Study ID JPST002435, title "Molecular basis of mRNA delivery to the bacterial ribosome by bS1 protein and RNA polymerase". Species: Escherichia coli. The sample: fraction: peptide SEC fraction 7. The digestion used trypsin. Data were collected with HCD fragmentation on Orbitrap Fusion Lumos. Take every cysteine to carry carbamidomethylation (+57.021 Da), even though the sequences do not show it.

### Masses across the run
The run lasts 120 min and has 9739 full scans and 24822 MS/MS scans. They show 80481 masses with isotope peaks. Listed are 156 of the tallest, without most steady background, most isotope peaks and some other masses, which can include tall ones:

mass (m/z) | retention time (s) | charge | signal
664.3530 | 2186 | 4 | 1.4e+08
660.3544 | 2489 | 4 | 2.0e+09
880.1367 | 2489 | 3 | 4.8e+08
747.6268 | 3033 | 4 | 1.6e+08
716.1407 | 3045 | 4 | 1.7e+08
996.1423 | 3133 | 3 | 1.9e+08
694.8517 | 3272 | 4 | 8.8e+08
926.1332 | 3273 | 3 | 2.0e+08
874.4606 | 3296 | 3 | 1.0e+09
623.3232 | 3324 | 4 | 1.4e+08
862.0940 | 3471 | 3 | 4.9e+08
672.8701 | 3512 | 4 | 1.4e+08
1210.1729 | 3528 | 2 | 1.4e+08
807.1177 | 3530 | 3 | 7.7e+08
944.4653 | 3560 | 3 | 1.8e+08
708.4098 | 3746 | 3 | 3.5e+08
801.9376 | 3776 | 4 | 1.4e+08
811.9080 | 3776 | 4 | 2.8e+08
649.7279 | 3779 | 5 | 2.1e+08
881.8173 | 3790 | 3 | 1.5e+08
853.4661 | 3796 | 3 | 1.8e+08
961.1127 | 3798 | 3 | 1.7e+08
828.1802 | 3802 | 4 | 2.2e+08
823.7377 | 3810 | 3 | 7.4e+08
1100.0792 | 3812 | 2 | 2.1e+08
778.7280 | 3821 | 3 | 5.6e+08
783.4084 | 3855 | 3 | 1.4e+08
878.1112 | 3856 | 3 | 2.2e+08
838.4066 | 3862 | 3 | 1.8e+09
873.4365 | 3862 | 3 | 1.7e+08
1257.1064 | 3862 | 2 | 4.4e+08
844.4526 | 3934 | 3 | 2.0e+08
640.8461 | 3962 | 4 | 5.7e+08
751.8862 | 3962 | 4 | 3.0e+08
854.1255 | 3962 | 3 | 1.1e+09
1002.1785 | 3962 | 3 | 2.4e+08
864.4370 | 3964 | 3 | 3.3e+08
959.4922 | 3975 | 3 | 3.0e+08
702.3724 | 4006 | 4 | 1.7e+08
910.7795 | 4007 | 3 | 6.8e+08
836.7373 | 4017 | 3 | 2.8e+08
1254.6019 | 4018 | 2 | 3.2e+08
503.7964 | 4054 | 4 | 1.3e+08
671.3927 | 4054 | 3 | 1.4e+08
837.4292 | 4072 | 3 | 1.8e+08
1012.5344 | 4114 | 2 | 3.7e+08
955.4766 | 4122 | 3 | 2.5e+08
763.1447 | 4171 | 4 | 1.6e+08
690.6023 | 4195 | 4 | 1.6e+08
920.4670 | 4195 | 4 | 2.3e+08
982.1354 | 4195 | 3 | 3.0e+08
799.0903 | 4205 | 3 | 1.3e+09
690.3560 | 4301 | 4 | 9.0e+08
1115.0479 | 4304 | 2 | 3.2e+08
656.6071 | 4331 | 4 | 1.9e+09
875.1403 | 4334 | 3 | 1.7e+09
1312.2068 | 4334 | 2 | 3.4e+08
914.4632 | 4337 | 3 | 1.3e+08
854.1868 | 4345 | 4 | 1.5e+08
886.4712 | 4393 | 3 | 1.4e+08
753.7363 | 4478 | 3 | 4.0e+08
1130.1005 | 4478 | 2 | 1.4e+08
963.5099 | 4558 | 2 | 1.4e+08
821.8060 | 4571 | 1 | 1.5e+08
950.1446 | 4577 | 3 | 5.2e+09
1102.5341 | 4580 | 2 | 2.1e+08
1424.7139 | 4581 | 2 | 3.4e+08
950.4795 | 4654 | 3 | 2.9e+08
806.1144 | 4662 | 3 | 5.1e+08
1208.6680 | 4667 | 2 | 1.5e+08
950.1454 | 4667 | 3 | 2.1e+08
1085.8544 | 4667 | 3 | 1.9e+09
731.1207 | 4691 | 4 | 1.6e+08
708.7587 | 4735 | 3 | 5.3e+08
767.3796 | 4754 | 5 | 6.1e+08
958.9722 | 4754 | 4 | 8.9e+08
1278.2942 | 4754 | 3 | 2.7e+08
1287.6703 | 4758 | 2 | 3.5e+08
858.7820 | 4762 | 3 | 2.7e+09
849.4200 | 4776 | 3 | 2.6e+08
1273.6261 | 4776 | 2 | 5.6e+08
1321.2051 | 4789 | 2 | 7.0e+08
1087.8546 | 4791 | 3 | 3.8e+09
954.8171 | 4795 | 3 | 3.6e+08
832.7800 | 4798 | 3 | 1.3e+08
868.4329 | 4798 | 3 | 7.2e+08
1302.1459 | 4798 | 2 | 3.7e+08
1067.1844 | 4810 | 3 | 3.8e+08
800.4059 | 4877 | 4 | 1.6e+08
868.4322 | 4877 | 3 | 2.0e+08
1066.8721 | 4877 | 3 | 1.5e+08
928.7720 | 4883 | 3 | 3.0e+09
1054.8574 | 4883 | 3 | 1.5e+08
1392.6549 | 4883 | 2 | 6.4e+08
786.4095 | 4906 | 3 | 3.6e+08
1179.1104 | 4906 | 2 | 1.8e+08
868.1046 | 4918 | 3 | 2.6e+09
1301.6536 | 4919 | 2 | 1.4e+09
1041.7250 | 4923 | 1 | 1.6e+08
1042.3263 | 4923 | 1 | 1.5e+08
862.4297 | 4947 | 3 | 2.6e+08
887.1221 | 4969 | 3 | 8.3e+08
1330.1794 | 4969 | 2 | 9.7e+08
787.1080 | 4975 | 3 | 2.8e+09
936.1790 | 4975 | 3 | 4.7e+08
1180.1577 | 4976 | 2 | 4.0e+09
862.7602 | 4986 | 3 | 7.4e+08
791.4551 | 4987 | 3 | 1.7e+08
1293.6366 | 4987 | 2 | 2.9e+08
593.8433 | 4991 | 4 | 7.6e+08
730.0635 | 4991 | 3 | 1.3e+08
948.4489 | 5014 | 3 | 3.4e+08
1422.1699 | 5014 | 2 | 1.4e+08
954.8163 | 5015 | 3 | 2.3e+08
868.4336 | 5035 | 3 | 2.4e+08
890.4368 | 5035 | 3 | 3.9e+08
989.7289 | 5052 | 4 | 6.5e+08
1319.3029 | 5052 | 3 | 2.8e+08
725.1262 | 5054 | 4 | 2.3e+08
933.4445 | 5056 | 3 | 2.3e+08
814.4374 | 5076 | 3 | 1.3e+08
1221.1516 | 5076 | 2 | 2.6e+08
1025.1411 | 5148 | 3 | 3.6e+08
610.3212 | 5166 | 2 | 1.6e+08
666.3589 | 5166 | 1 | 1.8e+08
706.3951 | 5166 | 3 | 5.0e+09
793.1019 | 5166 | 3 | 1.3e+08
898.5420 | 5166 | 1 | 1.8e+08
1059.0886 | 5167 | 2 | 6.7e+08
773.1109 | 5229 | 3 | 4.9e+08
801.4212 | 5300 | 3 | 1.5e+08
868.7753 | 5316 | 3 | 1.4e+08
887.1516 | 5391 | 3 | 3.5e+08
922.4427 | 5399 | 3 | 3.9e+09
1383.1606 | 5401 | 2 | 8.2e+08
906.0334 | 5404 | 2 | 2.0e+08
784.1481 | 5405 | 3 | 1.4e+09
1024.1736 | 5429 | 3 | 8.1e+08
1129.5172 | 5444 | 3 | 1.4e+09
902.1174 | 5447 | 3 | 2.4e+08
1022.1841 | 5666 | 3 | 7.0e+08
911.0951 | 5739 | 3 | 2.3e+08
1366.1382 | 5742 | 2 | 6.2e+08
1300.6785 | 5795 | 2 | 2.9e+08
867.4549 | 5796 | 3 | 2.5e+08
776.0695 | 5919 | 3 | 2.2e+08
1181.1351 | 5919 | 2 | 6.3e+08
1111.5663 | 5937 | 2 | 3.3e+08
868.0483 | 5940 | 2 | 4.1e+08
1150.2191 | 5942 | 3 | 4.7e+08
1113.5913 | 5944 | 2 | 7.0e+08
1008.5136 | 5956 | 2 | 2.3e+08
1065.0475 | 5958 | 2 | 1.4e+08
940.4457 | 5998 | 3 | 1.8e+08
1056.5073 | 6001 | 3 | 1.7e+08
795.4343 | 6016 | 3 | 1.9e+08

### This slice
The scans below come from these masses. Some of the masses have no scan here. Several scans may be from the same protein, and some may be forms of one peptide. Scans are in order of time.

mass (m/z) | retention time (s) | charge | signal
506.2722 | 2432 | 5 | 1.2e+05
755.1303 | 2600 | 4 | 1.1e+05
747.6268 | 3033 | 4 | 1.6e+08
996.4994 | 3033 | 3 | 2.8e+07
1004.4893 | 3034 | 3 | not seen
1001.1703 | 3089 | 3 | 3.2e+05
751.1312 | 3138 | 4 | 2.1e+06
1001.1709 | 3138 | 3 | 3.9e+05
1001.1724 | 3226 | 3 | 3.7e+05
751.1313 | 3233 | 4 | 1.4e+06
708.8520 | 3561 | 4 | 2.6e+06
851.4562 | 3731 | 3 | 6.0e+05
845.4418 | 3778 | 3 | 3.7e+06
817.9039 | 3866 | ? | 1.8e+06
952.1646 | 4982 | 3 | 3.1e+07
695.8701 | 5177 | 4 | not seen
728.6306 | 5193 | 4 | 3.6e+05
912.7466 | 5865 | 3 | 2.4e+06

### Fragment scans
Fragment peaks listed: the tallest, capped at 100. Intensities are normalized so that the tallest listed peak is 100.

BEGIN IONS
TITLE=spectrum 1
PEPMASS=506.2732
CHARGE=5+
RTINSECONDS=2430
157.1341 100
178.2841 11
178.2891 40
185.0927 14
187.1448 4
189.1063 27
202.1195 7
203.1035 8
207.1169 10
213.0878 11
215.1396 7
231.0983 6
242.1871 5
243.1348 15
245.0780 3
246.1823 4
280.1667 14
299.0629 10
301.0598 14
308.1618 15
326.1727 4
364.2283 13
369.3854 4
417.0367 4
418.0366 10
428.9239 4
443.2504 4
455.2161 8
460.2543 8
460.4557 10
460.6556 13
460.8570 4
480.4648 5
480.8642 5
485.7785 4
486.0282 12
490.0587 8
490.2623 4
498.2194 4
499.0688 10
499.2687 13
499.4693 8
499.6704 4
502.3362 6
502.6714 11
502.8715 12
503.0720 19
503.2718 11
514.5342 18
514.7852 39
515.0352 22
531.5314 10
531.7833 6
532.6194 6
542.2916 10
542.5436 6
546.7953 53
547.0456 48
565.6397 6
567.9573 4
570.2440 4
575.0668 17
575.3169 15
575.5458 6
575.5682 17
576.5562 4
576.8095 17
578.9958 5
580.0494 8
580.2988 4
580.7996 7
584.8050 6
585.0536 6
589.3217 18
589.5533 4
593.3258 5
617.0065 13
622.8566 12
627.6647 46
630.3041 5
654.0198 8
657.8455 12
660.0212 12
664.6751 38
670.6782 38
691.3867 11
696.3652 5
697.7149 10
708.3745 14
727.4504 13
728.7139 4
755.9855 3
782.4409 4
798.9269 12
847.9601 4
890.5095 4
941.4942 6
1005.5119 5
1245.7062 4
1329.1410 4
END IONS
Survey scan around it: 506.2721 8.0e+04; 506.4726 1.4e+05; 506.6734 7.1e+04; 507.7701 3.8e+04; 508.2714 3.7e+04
What each peak is: none
Likeliest peptide: unknown

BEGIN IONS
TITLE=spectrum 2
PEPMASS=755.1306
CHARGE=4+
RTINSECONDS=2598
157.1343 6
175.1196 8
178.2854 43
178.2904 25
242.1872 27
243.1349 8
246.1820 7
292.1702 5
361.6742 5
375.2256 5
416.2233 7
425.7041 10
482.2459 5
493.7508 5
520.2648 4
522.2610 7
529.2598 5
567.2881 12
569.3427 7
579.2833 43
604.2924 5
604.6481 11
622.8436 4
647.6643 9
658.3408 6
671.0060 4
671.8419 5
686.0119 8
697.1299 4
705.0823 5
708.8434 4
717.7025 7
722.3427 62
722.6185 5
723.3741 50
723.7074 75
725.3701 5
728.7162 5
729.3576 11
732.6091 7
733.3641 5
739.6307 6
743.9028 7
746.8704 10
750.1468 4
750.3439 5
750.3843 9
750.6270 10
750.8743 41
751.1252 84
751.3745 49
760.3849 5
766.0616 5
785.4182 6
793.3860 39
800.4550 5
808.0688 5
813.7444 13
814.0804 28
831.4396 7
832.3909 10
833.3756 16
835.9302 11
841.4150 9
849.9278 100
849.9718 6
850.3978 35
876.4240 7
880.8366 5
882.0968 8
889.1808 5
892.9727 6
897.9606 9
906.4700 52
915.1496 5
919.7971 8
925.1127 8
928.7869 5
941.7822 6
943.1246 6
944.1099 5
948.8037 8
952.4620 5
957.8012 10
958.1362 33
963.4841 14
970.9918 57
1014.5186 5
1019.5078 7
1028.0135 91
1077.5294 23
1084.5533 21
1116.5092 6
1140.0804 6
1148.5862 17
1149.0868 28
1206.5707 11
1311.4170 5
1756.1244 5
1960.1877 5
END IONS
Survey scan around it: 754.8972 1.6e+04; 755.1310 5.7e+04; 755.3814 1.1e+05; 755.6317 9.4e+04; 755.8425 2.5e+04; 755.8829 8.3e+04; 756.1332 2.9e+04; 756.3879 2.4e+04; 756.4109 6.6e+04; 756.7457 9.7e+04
What each peak is: 246.1820 -> y2 +VK, 375.2256 -> y3 +E, 522.2610 -> y4 +M[+15.9949], 579.2833 -> y5 +G, 722.3427 -> y6 +E[+14.0157], 361.6742 -> y6++, 850.3978 -> y7 +Q, 425.7041 -> y7++, 963.4841 -> y8 +L, 482.2459 -> y8++, 1077.5294 -> y9 +N, 1206.5707 -> y10 +E, 569.3427 -> b5, 785.4182 -> b7 +SE, 493.7508 -> b9++ +NS, 671.8419 -> b12++ +AER, 729.3576 -> b13++ +D, 793.3860 -> b14++ +Q, 849.9278 -> b15++ +L, 906.4700 -> b16++ +L, 604.6481 -> b16+++, 970.9918 -> b17++ +E, 647.6643 -> b17+++, 1028.0135 -> b18++ +N, 1084.5533 -> b19++ +L, 723.3741 -> b19+++, 1148.5862 -> b20++ +Q, 766.0616 -> b20+++, 813.7444 -> b21+++ +E[+14.0157], 957.8012 -> b25+++, 658.3408 -> y6-CH4SO, 832.3909 -> y7-H2O, 833.3756 -> y7-NH3, 520.2648 -> b10-H2O++, 841.4150 -> b15-NH3++, 897.9606 -> b16-NH3++, 1019.5078 -> b18-NH3++, 1140.0804 -> b20-NH3++, 750.6270 -> p-H2O++++, 750.8743 -> p-NH3++++, 243.1349 -> IE internal, 723.7074 -> b19+++ isotope, 751.1252 -> p-NH3++++ isotope, 751.3745 -> p-NH3++++ 2nd isotope, 814.0804 -> b21+++ isotope, 958.1362 -> b25+++ isotope, 1149.0868 -> b20++ isotope
Likeliest peptide: RAVIESENSAERDQLLENLQE[+14.0157]GM[+15.9949]EVK
Reliability: 90%
Other contenders: nothing close

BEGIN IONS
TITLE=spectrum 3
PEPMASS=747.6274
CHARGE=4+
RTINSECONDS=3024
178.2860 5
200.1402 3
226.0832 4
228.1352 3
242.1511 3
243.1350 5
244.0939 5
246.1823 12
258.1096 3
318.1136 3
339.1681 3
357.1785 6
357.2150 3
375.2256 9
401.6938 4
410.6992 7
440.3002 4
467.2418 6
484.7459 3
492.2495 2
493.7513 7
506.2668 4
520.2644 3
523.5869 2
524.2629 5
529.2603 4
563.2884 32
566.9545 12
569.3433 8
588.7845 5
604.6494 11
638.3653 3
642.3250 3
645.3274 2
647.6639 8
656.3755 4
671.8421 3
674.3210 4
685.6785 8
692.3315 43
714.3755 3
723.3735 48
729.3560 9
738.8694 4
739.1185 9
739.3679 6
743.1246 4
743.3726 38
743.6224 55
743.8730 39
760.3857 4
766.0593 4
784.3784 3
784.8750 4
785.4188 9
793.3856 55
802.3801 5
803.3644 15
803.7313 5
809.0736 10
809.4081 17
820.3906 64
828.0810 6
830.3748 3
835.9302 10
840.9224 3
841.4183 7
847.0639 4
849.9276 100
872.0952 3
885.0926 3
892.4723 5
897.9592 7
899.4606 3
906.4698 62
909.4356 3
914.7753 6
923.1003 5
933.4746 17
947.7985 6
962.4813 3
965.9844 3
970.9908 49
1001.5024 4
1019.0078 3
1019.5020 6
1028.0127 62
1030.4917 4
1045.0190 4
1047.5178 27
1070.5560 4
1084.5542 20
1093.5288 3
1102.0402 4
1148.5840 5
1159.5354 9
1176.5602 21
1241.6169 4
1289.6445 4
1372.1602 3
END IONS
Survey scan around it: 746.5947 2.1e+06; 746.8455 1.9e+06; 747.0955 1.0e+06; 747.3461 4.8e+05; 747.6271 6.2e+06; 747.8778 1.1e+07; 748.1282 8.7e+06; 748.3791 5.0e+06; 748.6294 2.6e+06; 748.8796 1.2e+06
Compared with scan 2, the neutral mass is about 30.01 Da lighter. The peaks in common include that scan's b17+++, b18++, b19++, b19+++, b20++, b20+++, y2 and y3. Shifted by that mass, divided by the ion's charge: that scan's b25+++ to 947.7985, y6 to 692.3315, y7 to 820.3906, y7++ to 410.6992, y8 to 933.4746.
What each peak is: 246.1823 -> y2 +VK, 375.2256 -> y3 +E, 506.2668 -> y4 +M, 563.2884 -> y5 +G, 692.3315 -> y6 +E, 820.3906 -> y7 +Q, 410.6992 -> y7++, 933.4746 -> y8 +L, 467.2418 -> y8++, 1047.5178 -> y9 +N, 524.2629 -> y9++, 1176.5602 -> y10 +E, 588.7845 -> y10++, 1289.6445 -> y11 +L, 645.3274 -> y11++, 965.9844 -> y16++, 1001.5024 -> y17++ +A, 1045.0190 -> y18++ +S, 1102.0402 -> y19++ +N, 440.3002 -> b4, 569.3433 -> b5 +E, 656.3755 -> b6 +S, 785.4188 -> b7 +E, 899.4606 -> b8 +N, 493.7513 -> b9++ +S, 671.8421 -> b12++ +AER, 729.3560 -> b13++ +D, 793.3856 -> b14++ +Q, 849.9276 -> b15++ +L, 566.9545 -> b15+++, 906.4698 -> b16++ +L, 604.6494 -> b16+++, 970.9908 -> b17++ +E, 647.6639 -> b17+++, 1028.0127 -> b18++ +N, 685.6785 -> b18+++, 1084.5542 -> b19++ +L, 723.3735 -> b19+++, 1148.5840 -> b20++ +Q, 766.0593 -> b20+++, 809.0736 -> b21+++ +E, 1241.6169 -> b22++ +G, 828.0810 -> b22+++, 914.7753 -> b24+++ +ME, 947.7985 -> b25+++ +V, 357.2150 -> y3-H2O, 674.3210 -> y6-H2O, 802.3801 -> y7-H2O, 803.3644 -> y7-NH3, 401.6938 -> y7-H2O++, 1030.4917 -> y9-NH3, 1159.5354 -> y10-NH3, 1093.5288 -> y19-NH3++, 1372.1602 -> y24-NH3++, 638.3653 -> b6-H2O, 484.7459 -> b9-H2O++, 520.2644 -> b10-H2O++, 784.3784 -> b14-H2O++, 784.8750 -> b14-NH3++, 840.9224 -> b15-H2O++, 841.4183 -> b15-NH3++, 897.9592 -> b16-NH3++, 962.4813 -> b17-NH3++, 1019.0078 -> b18-H2O++, 1019.5020 -> b18-NH3++, 743.1246 -> p-H2O++++, 743.3726 -> p-NH3++++, 200.1402 -> NL-CO internal, 226.0832 -> EN-H2O internal, 228.1352 -> NL internal, 242.1511 -> QL internal, 243.1350 -> IE internal, 244.0939 -> EN internal, 258.1096 -> QE internal, 318.1136 -> EGM internal, 357.1785 -> DQL internal, 743.6224 -> p-NH3++++ isotope, 743.8730 -> p-NH3++++ 2nd isotope, 809.4081 -> b21+++ isotope
Likeliest peptide: RAVIESENSAERDQLLENLQEGMEVK
Reliability: 99%
Other contenders: nothing close

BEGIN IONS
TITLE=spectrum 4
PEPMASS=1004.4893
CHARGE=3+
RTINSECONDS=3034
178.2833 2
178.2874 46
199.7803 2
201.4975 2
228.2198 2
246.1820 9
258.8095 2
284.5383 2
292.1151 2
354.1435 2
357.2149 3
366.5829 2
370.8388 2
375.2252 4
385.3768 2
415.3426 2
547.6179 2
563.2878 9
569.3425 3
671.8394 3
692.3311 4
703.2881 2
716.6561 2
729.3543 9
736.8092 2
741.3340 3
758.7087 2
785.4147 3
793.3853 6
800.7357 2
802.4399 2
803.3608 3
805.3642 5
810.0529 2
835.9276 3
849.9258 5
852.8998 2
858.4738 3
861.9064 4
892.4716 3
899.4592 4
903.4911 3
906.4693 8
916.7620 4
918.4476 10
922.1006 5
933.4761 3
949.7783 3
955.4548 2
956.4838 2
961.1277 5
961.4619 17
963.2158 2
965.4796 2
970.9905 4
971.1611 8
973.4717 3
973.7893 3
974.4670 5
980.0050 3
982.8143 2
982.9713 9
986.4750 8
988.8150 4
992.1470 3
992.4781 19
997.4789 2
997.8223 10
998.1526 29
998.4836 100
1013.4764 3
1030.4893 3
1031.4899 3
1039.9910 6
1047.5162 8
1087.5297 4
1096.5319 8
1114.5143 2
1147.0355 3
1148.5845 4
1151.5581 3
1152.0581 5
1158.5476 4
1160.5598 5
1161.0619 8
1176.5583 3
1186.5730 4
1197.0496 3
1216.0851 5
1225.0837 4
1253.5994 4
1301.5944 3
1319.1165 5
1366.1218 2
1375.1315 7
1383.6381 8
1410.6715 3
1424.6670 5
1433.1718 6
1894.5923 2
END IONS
Relative to scan 3, the neutral mass is about 23.97 Da heavier. Recurring here: that scan's b12++, y2, y3, y5, y6, y8, y9 and y10. Shifted by that mass, divided by the ion's charge: scan 3's b13++ to 741.3340, b14++ to 805.3642, b15++ to 861.9064, b16++ to 918.4476, b17++ to 982.9713.
What each peak is: 246.1820 -> y2 +VK, 375.2252 -> y3 +E, 563.2878 -> y5 +GM, 692.3311 -> y6 +E, 933.4761 -> y8 +LQ, 1047.5162 -> y9 +N, 1176.5583 -> y10 +E, 1013.4764 -> y17++, 569.3425 -> b5, 785.4147 -> b7 +SE, 899.4592 -> b8 +N, 1186.5730 -> b11 +SAE, 671.8394 -> b12++ +R, 741.3340 -> b13++ +D[+23.9581], 805.3642 -> b14++ +Q, 861.9064 -> b15++ +L, 918.4476 -> b16++ +L, 982.9713 -> b17++ +E, 1039.9910 -> b18++ +N, 1096.5319 -> b19++ +L, 1160.5598 -> b20++ +Q, 1225.0837 -> b21++ +E, 1253.5994 -> b22++ +G, 1319.1165 -> b23++ +M, 1383.6381 -> b24++ +E, 1433.1718 -> b25++ +V, 357.2149 -> y3-H2O, 803.3608 -> y7-NH3, 1030.4893 -> y9-NH3, 1158.5476 -> y10-H2O, 852.8998 -> b15-H2O++, 1087.5297 -> b19-H2O++, 1151.5581 -> b20-H2O++, 1152.0581 -> b20-NH3++, 1216.0851 -> b21-H2O++, 1375.1315 -> b24-NH3++, 1424.6670 -> b25-NH3++, 998.4836 -> p-H2O+++, 1031.4899 -> y9-NH3 isotope, 1161.0619 -> b20++ isotope
Likeliest peptide: RAVIESENSAERDQLLENLQEGMEVK and an aluminium ion in place of three protons (+23.958 Da), position not fixed by the fragments
Reliability: 90%
Other contenders: nothing close

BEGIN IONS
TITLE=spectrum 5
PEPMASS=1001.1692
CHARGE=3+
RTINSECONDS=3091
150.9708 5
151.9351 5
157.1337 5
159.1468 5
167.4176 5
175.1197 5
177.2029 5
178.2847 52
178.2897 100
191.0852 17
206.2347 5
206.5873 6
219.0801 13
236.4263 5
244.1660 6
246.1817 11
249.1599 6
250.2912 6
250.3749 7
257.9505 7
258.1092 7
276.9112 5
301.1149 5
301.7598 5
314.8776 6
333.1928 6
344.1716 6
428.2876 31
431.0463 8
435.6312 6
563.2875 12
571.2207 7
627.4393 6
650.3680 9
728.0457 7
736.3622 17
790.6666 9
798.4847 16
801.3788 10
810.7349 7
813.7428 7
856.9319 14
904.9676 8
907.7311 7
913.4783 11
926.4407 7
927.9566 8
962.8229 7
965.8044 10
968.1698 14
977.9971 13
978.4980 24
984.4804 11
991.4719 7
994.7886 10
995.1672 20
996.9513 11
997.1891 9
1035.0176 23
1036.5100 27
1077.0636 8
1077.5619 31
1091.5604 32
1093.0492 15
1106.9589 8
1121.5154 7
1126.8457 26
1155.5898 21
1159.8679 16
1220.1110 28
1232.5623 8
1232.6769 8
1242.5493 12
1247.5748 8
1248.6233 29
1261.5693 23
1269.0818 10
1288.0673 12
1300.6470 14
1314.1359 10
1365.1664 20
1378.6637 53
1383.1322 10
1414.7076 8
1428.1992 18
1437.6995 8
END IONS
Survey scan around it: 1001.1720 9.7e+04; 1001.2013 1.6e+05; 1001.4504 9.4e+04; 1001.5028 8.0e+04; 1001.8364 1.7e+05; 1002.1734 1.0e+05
What each peak is: 246.1817 -> y2 +VK, 563.2875 -> y5 +GME, 913.4783 -> b8, 736.3622 -> b13++, 856.9319 -> b15++ +QL, 977.9971 -> b17++ +LE, 1035.0176 -> b18++ +N, 1091.5604 -> b19++ +L, 1155.5898 -> b20++ +Q, 1220.1110 -> b21++ +E, 1248.6233 -> b22++ +G, 1314.1359 -> b23++ +M, 1378.6637 -> b24++ +E, 1428.1992 -> b25++ +V, 1036.5100 -> y18-NH3++, 904.9676 -> b16-NH3++, 995.1672 -> p-H2O+++, 978.4980 -> b17++ isotope
Likeliest peptide: RAVIE[+14.0157]SENSAERDQLLENLQEGMEVK
Reliability: 10%
Other contenders: RAVIESE[+14.0157]NSAERDQLLENLQEGMEVK [10%]; RAVIESENSAE[+14.0157]RDQLLENLQEGMEVK [10%]
The fragments leave the site open.

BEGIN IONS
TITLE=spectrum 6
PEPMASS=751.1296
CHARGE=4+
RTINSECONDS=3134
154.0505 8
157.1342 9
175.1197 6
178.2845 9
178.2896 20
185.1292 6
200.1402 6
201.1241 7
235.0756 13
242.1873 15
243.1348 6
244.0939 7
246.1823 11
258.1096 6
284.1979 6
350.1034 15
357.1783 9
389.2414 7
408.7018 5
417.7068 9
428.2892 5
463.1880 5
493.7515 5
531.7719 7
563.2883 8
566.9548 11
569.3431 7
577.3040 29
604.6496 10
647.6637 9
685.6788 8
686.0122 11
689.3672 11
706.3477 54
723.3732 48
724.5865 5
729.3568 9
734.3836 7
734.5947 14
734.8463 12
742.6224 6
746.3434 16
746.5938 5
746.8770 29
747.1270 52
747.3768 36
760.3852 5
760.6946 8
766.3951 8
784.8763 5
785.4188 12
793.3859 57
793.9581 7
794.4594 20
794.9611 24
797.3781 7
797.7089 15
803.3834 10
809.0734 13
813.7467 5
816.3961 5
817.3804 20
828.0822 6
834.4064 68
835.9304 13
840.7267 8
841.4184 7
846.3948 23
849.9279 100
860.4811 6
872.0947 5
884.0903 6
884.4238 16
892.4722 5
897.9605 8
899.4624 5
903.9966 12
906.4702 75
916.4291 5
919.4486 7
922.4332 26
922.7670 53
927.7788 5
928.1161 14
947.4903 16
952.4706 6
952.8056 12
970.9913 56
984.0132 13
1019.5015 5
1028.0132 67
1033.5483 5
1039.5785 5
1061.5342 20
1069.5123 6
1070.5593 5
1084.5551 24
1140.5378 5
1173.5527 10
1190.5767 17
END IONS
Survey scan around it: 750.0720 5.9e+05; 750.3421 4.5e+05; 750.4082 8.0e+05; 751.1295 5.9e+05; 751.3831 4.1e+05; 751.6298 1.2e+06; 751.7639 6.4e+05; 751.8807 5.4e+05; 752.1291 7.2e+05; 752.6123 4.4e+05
Against scan 3, this peptide measures about 14.01 Da heavier. The peaks in common include scan 3's b17+++, b18++, b18+++, b19++, b19+++, b21+++, b22+++ and y2. Moved by the same mass, divided by the ion's charge: that scan's b24+++ to 919.4486, b25+++ to 952.4706, y3 to 389.2414, y5 to 577.3040, y6 to 706.3477.
What each peak is: 246.1823 -> y2 +VK, 389.2414 -> y3 +E[+14.0157], 577.3040 -> y5 +GM, 706.3477 -> y6 +E, 834.4064 -> y7 +Q, 417.7068 -> y7++, 947.4903 -> y8 +L, 1061.5342 -> y9 +N, 1190.5767 -> y10 +E, 569.3431 -> b5, 785.4188 -> b7 +SE, 899.4624 -> b8 +N, 493.7515 -> b9++ +S, 729.3568 -> b13++, 793.3859 -> b14++ +Q, 849.9279 -> b15++ +L, 566.9548 -> b15+++, 906.4702 -> b16++ +L, 604.6496 -> b16+++, 970.9913 -> b17++ +E, 647.6637 -> b17+++, 1028.0132 -> b18++ +N, 685.6788 -> b18+++, 1084.5551 -> b19++ +L, 723.3732 -> b19+++, 809.0734 -> b21+++ +QE, 828.0822 -> b22+++ +G, 919.4486 -> b24+++ +ME[+14.0157], 952.4706 -> b25+++ +V, 816.3961 -> y7-H2O, 817.3804 -> y7-NH3, 408.7018 -> y7-H2O++, 784.8763 -> b14-NH3++, 841.4184 -> b15-NH3++, 897.9605 -> b16-NH3++, 1019.5015 -> b18-NH3++, 746.8770 -> p-NH3++++, 243.1348 -> IE internal, 244.0939 -> EN internal, 258.1096 -> QE internal, 284.1979 -> AVI internal, 357.1783 -> DQL internal, 686.0122 -> b18+++ isotope, 747.1270 -> p-NH3++++ isotope, 747.3768 -> p-NH3++++ 2nd isotope, 952.8056 -> b25+++ isotope
Likeliest peptide: RAVIESENSAERDQLLENLQEGME[+14.0157]VK
Reliability: 85%
Other contenders: nothing close

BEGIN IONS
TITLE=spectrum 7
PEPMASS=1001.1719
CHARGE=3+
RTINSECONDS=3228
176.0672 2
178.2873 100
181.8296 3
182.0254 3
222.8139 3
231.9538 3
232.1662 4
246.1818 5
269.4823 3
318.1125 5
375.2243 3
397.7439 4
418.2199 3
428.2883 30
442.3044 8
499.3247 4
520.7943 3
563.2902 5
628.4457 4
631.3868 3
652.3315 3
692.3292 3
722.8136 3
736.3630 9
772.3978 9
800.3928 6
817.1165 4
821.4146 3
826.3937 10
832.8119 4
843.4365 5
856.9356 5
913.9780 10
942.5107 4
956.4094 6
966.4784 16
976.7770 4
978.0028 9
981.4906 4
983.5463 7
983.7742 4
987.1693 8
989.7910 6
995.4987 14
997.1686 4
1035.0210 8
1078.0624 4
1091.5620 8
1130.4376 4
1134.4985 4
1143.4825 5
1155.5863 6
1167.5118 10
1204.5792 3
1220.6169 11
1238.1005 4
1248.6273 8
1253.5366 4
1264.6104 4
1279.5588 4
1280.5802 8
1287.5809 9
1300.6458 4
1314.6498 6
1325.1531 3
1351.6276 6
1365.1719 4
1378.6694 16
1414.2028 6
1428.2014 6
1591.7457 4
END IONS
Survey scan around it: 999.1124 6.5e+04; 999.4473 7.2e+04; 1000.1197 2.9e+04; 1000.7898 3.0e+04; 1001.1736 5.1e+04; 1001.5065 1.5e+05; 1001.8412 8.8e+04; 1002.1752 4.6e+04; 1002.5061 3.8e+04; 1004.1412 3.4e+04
What each peak is: 246.1818 -> y2 +VK, 375.2243 -> y3 +E, 563.2902 -> y5 +GM, 692.3292 -> y6 +E, 736.3630 -> b13++, 800.3928 -> b14++ +Q, 856.9356 -> b15++ +L, 978.0028 -> b17++ +LE, 1035.0210 -> b18++ +N, 1091.5620 -> b19++ +L, 1155.5863 -> b20++ +Q, 1248.6273 -> b22++ +EG, 1378.6694 -> b24++ +ME, 1428.2014 -> b25++ +V, 1414.2028 -> y25-H2O++, 995.4987 -> p-NH3+++, 318.1125 -> EGM internal
Likeliest peptide: RAVIE[+14.0157]SENSAERDQLLENLQEGMEVK
Reliability: 10%
Other contenders: RAVIESE[+14.0157]NSAERDQLLENLQEGMEVK [10%]; RAVIESENSAE[+14.0157]RDQLLENLQEGMEVK [10%]
The fragments leave the site open.

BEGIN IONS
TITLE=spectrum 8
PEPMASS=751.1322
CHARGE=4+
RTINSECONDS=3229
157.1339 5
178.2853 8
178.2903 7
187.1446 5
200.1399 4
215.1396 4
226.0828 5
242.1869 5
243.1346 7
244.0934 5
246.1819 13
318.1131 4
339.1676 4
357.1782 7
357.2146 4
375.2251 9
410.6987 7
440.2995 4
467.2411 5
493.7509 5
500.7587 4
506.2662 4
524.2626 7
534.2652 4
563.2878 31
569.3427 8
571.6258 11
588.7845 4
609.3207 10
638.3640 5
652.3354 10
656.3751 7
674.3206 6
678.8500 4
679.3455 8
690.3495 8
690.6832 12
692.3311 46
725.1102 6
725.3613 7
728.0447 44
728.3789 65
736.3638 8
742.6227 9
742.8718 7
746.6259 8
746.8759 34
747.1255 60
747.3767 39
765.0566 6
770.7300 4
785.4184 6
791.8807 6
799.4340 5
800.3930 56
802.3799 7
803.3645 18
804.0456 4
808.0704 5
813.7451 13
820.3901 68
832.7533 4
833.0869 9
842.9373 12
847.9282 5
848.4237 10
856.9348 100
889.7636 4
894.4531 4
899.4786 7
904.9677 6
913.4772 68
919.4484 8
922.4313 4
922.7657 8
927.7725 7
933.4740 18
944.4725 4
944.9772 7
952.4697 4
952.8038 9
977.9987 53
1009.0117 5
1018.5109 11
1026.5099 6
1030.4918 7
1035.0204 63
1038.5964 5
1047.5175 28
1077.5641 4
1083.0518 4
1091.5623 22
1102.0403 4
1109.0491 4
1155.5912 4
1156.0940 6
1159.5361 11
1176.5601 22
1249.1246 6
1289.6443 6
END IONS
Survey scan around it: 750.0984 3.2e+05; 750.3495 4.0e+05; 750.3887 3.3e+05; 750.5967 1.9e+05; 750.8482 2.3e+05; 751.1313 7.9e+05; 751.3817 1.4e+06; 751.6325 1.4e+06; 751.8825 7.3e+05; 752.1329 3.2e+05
What each peak is: 246.1819 -> y2 +VK, 375.2251 -> y3 +E, 506.2662 -> y4 +M, 563.2878 -> y5 +G, 692.3311 -> y6 +E, 820.3901 -> y7 +Q, 410.6987 -> y7++, 933.4740 -> y8 +L, 467.2411 -> y8++, 1047.5175 -> y9 +N, 524.2626 -> y9++, 1176.5601 -> y10 +E, 588.7845 -> y10++, 1289.6443 -> y11 +L, 1102.0403 -> y19++, 440.2995 -> b4, 569.3427 -> b5 +E, 656.3751 -> b6 +S, 799.4340 -> b7 +E[+14.0157], 913.4772 -> b8 +N, 500.7587 -> b9++ +S, 678.8500 -> b12++ +AER, 736.3638 -> b13++ +D, 800.3930 -> b14++ +Q, 856.9348 -> b15++ +L, 571.6258 -> b15+++, 609.3207 -> b16+++ +L, 977.9987 -> b17++ +E, 652.3354 -> b17+++, 1035.0204 -> b18++ +N, 690.3495 -> b18+++, 1091.5623 -> b19++ +L, 728.0447 -> b19+++, 1155.5912 -> b20++ +Q, 770.7300 -> b20+++, 813.7451 -> b21+++ +E, 832.7533 -> b22+++ +G, 919.4484 -> b24+++ +ME, 952.4697 -> b25+++ +V, 357.2146 -> y3-H2O, 674.3206 -> y6-H2O, 802.3799 -> y7-H2O, 803.3645 -> y7-NH3, 1030.4918 -> y9-NH3, 1159.5361 -> y10-NH3, 638.3640 -> b6-H2O, 791.8807 -> b14-NH3++, 847.9282 -> b15-H2O++, 848.4237 -> b15-NH3++, 904.9677 -> b16-NH3++, 1026.5099 -> b18-NH3++, 1083.0518 -> b19-NH3++, 746.6259 -> p-H2O++++, 746.8759 -> p-NH3++++, 215.1396 -> IE-CO internal, 243.1346 -> IE internal, 244.0934 -> DQ internal, 318.1131 -> EGM internal, 357.1782 -> DQL internal, 690.6832 -> b18+++ isotope, 728.3789 -> b19+++ isotope, 747.1255 -> p-NH3++++ isotope, 747.3767 -> p-NH3++++ 2nd isotope, 833.0869 -> b22+++ isotope, 952.8038 -> b25+++ isotope, 1156.0940 -> b20++ isotope
Likeliest peptide: RAVIESE[+14.0157]NSAERDQLLENLQEGMEVK
Reliability: 45%
Other contenders: RAVIESENSAE[+14.0157]RDQLLENLQEGMEVK [25%]; RAVIESENSAER[+14.0157]DQLLENLQEGMEVK [15%]
The fragments leave the site open.

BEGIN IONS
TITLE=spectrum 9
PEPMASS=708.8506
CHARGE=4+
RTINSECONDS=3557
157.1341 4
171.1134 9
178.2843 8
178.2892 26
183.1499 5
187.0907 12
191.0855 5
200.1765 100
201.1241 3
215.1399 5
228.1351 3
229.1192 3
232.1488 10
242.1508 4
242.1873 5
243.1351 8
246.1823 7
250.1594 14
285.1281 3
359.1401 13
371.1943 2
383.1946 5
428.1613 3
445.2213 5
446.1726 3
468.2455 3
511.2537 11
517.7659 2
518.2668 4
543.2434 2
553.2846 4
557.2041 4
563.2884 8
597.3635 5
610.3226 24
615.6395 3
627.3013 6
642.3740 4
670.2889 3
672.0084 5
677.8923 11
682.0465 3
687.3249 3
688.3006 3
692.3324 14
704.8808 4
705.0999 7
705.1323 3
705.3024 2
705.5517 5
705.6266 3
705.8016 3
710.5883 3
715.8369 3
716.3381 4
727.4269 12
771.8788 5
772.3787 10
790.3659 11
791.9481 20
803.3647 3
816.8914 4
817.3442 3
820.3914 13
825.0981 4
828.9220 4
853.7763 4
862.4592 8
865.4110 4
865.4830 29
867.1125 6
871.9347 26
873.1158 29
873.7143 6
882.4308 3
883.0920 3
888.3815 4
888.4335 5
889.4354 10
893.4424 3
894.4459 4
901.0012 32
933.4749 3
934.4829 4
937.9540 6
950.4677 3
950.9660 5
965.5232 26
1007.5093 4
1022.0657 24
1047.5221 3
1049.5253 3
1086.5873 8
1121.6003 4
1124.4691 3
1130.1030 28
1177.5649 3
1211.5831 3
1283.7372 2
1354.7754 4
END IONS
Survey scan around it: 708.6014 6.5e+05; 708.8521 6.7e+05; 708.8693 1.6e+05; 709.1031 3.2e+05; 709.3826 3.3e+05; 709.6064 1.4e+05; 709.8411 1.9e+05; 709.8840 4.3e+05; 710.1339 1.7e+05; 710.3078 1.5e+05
What each peak is: 246.1823 -> y2 +VK, 563.2884 -> y5 +GME, 692.3324 -> y6 +E, 820.3914 -> y7 +Q, 933.4749 -> y8 +L, 1047.5221 -> y9 +N, 171.1134 -> b2 +AV, 771.8788 -> b14++, 803.3647 -> y7-NH3, 772.3787 -> b14++ isotope, 934.4829 -> y8 isotope
Likeliest peptide: AVIESENSAERDQLLENLQEGMEVK selected as M+1
Reliability: 60%
Other contenders: AVIESEN[+0.9840]SAERDQLLENLQEGMEVK [20%]
The 1 Da shift has two readings: isotope or deamidation.

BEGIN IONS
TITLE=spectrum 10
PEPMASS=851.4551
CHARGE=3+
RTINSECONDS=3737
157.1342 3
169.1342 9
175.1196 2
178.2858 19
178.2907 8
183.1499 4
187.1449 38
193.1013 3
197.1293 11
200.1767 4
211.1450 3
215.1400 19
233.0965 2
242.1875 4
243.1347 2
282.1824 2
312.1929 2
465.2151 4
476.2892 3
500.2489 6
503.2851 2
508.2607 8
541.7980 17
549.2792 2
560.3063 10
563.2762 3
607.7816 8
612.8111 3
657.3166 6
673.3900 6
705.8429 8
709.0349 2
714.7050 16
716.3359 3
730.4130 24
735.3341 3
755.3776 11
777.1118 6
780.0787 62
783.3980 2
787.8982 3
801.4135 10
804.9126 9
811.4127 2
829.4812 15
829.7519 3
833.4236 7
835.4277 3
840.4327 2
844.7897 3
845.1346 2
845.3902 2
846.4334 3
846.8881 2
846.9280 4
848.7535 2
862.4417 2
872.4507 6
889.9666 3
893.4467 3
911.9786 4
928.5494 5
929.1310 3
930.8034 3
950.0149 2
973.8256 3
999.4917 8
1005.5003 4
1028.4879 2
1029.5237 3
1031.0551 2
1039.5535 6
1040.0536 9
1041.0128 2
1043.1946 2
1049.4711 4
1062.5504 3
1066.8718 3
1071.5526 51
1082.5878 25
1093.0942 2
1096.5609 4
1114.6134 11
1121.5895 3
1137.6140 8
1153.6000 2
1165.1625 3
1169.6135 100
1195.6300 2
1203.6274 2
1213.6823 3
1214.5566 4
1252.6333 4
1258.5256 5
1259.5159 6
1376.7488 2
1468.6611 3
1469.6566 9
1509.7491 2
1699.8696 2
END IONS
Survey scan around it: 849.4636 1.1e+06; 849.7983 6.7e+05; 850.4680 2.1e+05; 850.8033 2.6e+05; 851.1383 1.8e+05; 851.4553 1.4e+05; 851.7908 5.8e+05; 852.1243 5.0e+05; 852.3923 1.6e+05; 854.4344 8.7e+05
What each peak is: 503.2851 -> y4, 560.3063 -> y5 +G, 673.3900 -> y6 +I, 730.4130 -> y7 +G, 829.4812 -> y8 +V, 928.5494 -> y9 +V, 1114.6134 -> y11 +GE, 1213.6823 -> y12 +V, 1376.7488 -> y13 +Y, 1699.8696 -> y16 +GHE, 1071.5526 -> y20++, 1169.6135 -> y22++ +PV, 780.0787 -> y22+++, 215.1400 -> b2 +TI, 312.1929 -> b3 +P, 862.4417 -> b16++, 911.9786 -> b17++ +V, 1203.6274 -> b23++, 1039.5535 -> y20-CH4SO++, 1062.5504 -> y20-H2O++, 1137.6140 -> y22-CH4SO++, 197.1293 -> b2-H2O, 187.1449 -> a2, 183.1499 -> IP-CO internal, 211.1450 -> IP internal, 1040.0536 -> y20-CH4SO++ isotope
Likeliest peptide: TIPVPM[+15.9949]VVGHEYVGEVVGIGQEVK
Reliability: 99%
Other contenders: nothing close

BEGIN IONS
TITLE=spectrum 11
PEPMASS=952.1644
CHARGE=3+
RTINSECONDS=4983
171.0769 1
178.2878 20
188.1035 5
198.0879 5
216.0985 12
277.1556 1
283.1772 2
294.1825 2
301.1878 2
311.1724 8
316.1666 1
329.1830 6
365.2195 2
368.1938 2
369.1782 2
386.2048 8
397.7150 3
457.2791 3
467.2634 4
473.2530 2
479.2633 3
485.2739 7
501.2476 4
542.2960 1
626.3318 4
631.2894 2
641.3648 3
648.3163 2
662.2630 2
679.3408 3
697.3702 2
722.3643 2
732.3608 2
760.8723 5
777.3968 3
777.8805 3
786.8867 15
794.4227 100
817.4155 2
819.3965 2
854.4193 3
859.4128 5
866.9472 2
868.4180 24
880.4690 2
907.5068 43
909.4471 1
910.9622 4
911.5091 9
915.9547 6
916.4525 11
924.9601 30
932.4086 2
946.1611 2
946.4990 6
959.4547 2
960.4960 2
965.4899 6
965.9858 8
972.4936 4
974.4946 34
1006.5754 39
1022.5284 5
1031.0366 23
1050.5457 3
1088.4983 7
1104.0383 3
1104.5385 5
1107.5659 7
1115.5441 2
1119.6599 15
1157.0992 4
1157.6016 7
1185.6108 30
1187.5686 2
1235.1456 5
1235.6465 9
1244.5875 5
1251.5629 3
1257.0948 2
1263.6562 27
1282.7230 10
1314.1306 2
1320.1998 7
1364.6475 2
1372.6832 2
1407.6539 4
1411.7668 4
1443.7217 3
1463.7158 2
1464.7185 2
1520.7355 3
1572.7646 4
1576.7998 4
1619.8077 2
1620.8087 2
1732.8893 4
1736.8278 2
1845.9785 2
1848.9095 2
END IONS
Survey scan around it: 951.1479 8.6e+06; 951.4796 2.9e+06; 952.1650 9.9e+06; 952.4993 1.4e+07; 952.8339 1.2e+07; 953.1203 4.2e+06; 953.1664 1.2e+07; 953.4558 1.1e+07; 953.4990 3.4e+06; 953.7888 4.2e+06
What each peak is: 294.1825 -> y2 +FK, 365.2195 -> y3 +A, 479.2633 -> y4 +N, 626.3318 -> y5 +F, 697.3702 -> y6 +A, 794.4227 -> y7 +P, 397.7150 -> y7++, 907.5068 -> y8 +I, 1006.5754 -> y9 +V, 1119.6599 -> y10 +L, 1282.7230 -> y11 +Y, 1411.7668 -> y12 +E, 972.4936 -> y17++, 1050.5457 -> y18++ +R, 1107.5659 -> y19++ +N, 1157.0992 -> y20++ +V, 1185.6108 -> y21++ +G, 1235.1456 -> y22++ +V, 1263.6562 -> y23++ +G, 1320.1998 -> y24++ +I, 880.4690 -> y24+++, 216.0985 -> b2 +NT, 329.1830 -> b3 +I, 386.2048 -> b4 +G, 485.2739 -> b5 +V, 542.2960 -> b6 +G, 641.3648 -> b7 +V, 911.5091 -> b9 +NR, 1372.6832 -> b13, 1443.7217 -> b14 +A, 722.3643 -> b14++, 1572.7646 -> b15 +E, 786.8867 -> b15++, 868.4180 -> b16++ +Y, 1848.9095 -> b17 +L, 924.9601 -> b17++, 974.4946 -> b18++ +V, 1031.0366 -> b19++ +I, 277.1556 -> y2-NH3, 777.3968 -> y7-NH3, 198.0879 -> b2-H2O, 311.1724 -> b3-H2O, 368.1938 -> b4-H2O, 369.1782 -> b4-NH3, 467.2634 -> b5-H2O, 777.8805 -> b15-H2O++, 859.4128 -> b16-H2O++, 915.9547 -> b17-H2O++, 916.4525 -> b17-NH3++, 965.4899 -> b18-H2O++, 965.9858 -> b18-NH3++, 1022.5284 -> b19-NH3++, 188.1035 -> a2, 301.1878 -> a3, 457.2791 -> a5, 946.1611 -> p-H2O+++, 316.1666 -> PAF internal, 501.2476 -> PAFNA internal, 648.3163 -> PAFNAF internal, 662.2630 -> PGCFAE internal, 946.4990 -> p-H2O+++ isotope, 1157.6016 -> y20++ isotope, 1235.6465 -> y22++ isotope
Likeliest peptide: NTIGVGVNRPGCFAEYLVIPAFNAFK
Reliability: 99%
Other contenders: nothing close

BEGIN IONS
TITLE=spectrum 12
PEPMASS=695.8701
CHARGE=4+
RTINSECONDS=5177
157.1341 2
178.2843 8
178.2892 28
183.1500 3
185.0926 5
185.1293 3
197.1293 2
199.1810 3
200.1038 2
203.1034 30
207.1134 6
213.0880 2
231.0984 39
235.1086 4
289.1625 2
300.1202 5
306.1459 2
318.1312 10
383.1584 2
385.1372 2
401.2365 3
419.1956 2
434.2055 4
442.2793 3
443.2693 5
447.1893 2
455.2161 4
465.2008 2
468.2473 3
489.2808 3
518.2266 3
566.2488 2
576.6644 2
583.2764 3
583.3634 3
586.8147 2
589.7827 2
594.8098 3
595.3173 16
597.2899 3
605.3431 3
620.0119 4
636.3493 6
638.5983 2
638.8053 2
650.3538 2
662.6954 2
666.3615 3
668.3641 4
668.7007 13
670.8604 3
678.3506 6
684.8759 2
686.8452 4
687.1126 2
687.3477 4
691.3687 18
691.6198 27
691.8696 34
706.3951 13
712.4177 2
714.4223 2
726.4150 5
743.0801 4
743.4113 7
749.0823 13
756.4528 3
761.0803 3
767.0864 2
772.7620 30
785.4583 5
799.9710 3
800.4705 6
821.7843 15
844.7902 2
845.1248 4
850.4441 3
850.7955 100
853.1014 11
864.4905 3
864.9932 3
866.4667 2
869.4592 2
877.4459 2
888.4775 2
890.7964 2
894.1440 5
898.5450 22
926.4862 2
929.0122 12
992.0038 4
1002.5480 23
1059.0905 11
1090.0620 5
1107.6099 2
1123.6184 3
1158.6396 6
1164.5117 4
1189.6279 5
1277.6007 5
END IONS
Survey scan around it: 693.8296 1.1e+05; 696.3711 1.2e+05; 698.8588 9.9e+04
What each peak is: 443.2693 -> y8++, 756.4528 -> y13++, 799.9710 -> y14++ +S, 864.4905 -> y15++ +E, 576.6644 -> y15+++, 929.0122 -> y16++ +E, 1002.5480 -> y17++ +F, 668.7007 -> y17+++, 1059.0905 -> y18++ +L, 706.3951 -> y18+++, 749.0823 -> y19+++ +Q, 1158.6396 -> y20++ +A, 772.7620 -> y20+++, 821.7843 -> y21+++ +F, 850.7955 -> y22+++ +S, 231.0984 -> b2 +TE, 318.1312 -> b3 +S, 465.2008 -> b4 +F, 869.4592 -> b23+++, 213.0880 -> b2-H2O, 300.1202 -> b3-H2O, 447.1893 -> b4-H2O, 518.2266 -> b5-H2O, 203.1034 -> a2, 691.3687 -> p-H2O++++, 691.6198 -> p-NH3++++, 200.1038 -> AQ internal, 207.1134 -> SF-CO internal, 235.1086 -> SF internal, 306.1459 -> SFA internal, 434.2055 -> SFAQ internal, 691.8696 -> p-NH3++++ isotope, 800.4705 -> y14++ isotope, 864.9932 -> y15++ isotope
Likeliest peptide: TESFAQLFEESLKE[+14.0157]IETRPGSIVR
Reliability: 40%
Other contenders: TESFAQLFEESLKEIE[+14.0157]TRPGSIVR [40%]; TESFAQLFEESLK[+14.0157]EIETRPGSIVR [5%]
The fragments leave the site open.

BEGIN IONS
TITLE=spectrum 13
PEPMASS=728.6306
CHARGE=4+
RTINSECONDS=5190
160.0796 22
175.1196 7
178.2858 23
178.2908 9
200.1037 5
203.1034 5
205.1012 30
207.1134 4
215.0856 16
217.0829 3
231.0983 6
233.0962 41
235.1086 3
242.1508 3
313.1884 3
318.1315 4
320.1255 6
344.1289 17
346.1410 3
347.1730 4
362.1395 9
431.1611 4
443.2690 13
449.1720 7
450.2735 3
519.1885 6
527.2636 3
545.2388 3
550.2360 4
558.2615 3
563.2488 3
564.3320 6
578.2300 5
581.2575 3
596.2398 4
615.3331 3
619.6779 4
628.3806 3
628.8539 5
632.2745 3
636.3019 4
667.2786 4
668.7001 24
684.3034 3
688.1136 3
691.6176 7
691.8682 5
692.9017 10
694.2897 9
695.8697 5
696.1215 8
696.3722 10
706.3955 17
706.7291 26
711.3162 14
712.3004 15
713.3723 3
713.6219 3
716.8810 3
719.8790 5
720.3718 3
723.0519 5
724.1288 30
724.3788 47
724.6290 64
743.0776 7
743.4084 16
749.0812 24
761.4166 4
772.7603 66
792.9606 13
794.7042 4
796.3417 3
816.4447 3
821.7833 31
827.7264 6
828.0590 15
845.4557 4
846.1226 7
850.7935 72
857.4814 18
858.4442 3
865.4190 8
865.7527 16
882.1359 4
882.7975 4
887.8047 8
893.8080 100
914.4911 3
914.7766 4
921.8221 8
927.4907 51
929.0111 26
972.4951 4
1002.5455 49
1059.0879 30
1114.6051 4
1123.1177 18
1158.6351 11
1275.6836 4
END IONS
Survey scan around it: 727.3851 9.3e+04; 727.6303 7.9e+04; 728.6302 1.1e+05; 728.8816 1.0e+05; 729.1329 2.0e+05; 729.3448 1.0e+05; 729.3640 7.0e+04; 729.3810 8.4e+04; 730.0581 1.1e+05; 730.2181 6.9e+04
What each peak is: 175.1196 -> y1 +R, 628.3806 -> y6, 443.2690 -> y8++ +TR, 564.3320 -> y10++ +IE, 628.8539 -> y11++ +E, 692.9017 -> y12++ +K, 792.9606 -> y14++ +SL, 857.4814 -> y15++ +E, 929.0111 -> y16++ +E[+14.0157], 619.6779 -> y16+++, 1002.5455 -> y17++ +F, 668.7001 -> y17+++, 1059.0879 -> y18++ +L, 706.3955 -> y18+++, 1123.1177 -> y19++ +Q, 749.0812 -> y19+++, 1158.6351 -> y20++ +A, 772.7603 -> y20+++, 821.7833 -> y21+++ +F, 1275.6836 -> y22++ +S, 850.7935 -> y22+++, 893.8080 -> y23+++ +E, 927.4907 -> y24+++ +T, 695.8697 -> y24++++, 233.0962 -> b2 +MT, 362.1395 -> b3 +E, 449.1720 -> b4 +S, 596.2398 -> b5 +F, 667.2786 -> b6 +A, 1114.6051 -> y19-NH3++, 215.0856 -> b2-H2O, 344.1289 -> b3-H2O, 431.1611 -> b4-H2O, 578.2300 -> b5-H2O, 205.1012 -> a2, 724.1288 -> p-H2O++++, 724.3788 -> p-NH3++++, 200.1037 -> AQ internal, 203.1034 -> TE-CO internal, 207.1134 -> SF-CO internal, 217.0829 -> ES internal, 231.0983 -> TE internal, 235.1086 -> SF internal, 242.1508 -> QL internal, 313.1884 -> AQL internal, 318.1315 -> TES internal, 347.1730 -> FAQ internal, 696.1215 -> y24++++ isotope, 696.3722 -> y24++++ 2nd isotope, 706.7291 -> y18+++ isotope, 724.6290 -> p-NH3++++ isotope
Likeliest peptide: MTESFAQLFE[+14.0157]ESLKEIETRPGSIVR
Reliability: 85%
Other contenders: nothing close

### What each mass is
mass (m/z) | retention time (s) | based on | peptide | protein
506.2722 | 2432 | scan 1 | unknown | -
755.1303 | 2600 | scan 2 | RAVIESENSAERDQLLENLQE[+14.0157]GM[+15.9949]EVK | rpsA
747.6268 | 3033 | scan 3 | RAVIESENSAERDQLLENLQEGMEVK | rpsA
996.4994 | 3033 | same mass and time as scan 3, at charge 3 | RAVIESENSAERDQLLENLQEGMEVK | rpsA
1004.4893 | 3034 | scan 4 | RAVIESENSAERDQLLENLQEGMEVK and an aluminium ion in place of three protons (+23.958 Da), position not fixed by the fragments | rpsA
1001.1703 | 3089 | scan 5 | RAVIE[+14.0157]SENSAERDQLLENLQEGMEVK (only a guess) | rpsA, if the peptide is right
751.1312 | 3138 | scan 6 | RAVIESENSAERDQLLENLQEGME[+14.0157]VK | rpsA
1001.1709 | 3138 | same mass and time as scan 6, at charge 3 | RAVIESENSAERDQLLENLQEGME[+14.0157]VK | rpsA
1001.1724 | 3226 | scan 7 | RAVIE[+14.0157]SENSAERDQLLENLQEGMEVK (only a guess) | rpsA, if the peptide is right
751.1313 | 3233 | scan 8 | RAVIESE[+14.0157]NSAERDQLLENLQEGMEVK (site uncertain) | rpsA
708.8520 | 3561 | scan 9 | AVIESENSAERDQLLENLQEGMEVK selected as M+1 (uncertain) | rpsA, if the peptide is right
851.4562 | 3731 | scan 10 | TIPVPM[+15.9949]VVGHEYVGEVVGIGQEVK | tdh
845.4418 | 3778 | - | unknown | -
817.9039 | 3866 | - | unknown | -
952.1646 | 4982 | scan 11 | NTIGVGVNRPGCFAEYLVIPAFNAFK | tdh
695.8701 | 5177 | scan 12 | TESFAQLFEESLKE[+14.0157]IETRPGSIVR (site uncertain) | rpsA
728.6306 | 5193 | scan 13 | MTESFAQLFE[+14.0157]ESLKEIETRPGSIVR | rpsA
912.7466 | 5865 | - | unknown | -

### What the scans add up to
- Scans 2, 3, 4, 6, 8, 12 and 13: 3 peptides of Small ribosomal subunit protein bS1 (rpsA, P0AG69). These scans cover residues 1-25 and 171-196 of its 557 residues. Scans 5, 7 and 9 may belong here too.
- Scans 10 and 11: 2 peptides of L-threonine 3-dehydrogenase (tdh, Q8XEJ1). These scans cover residues 54-77 and 109-134 of its 341 residues.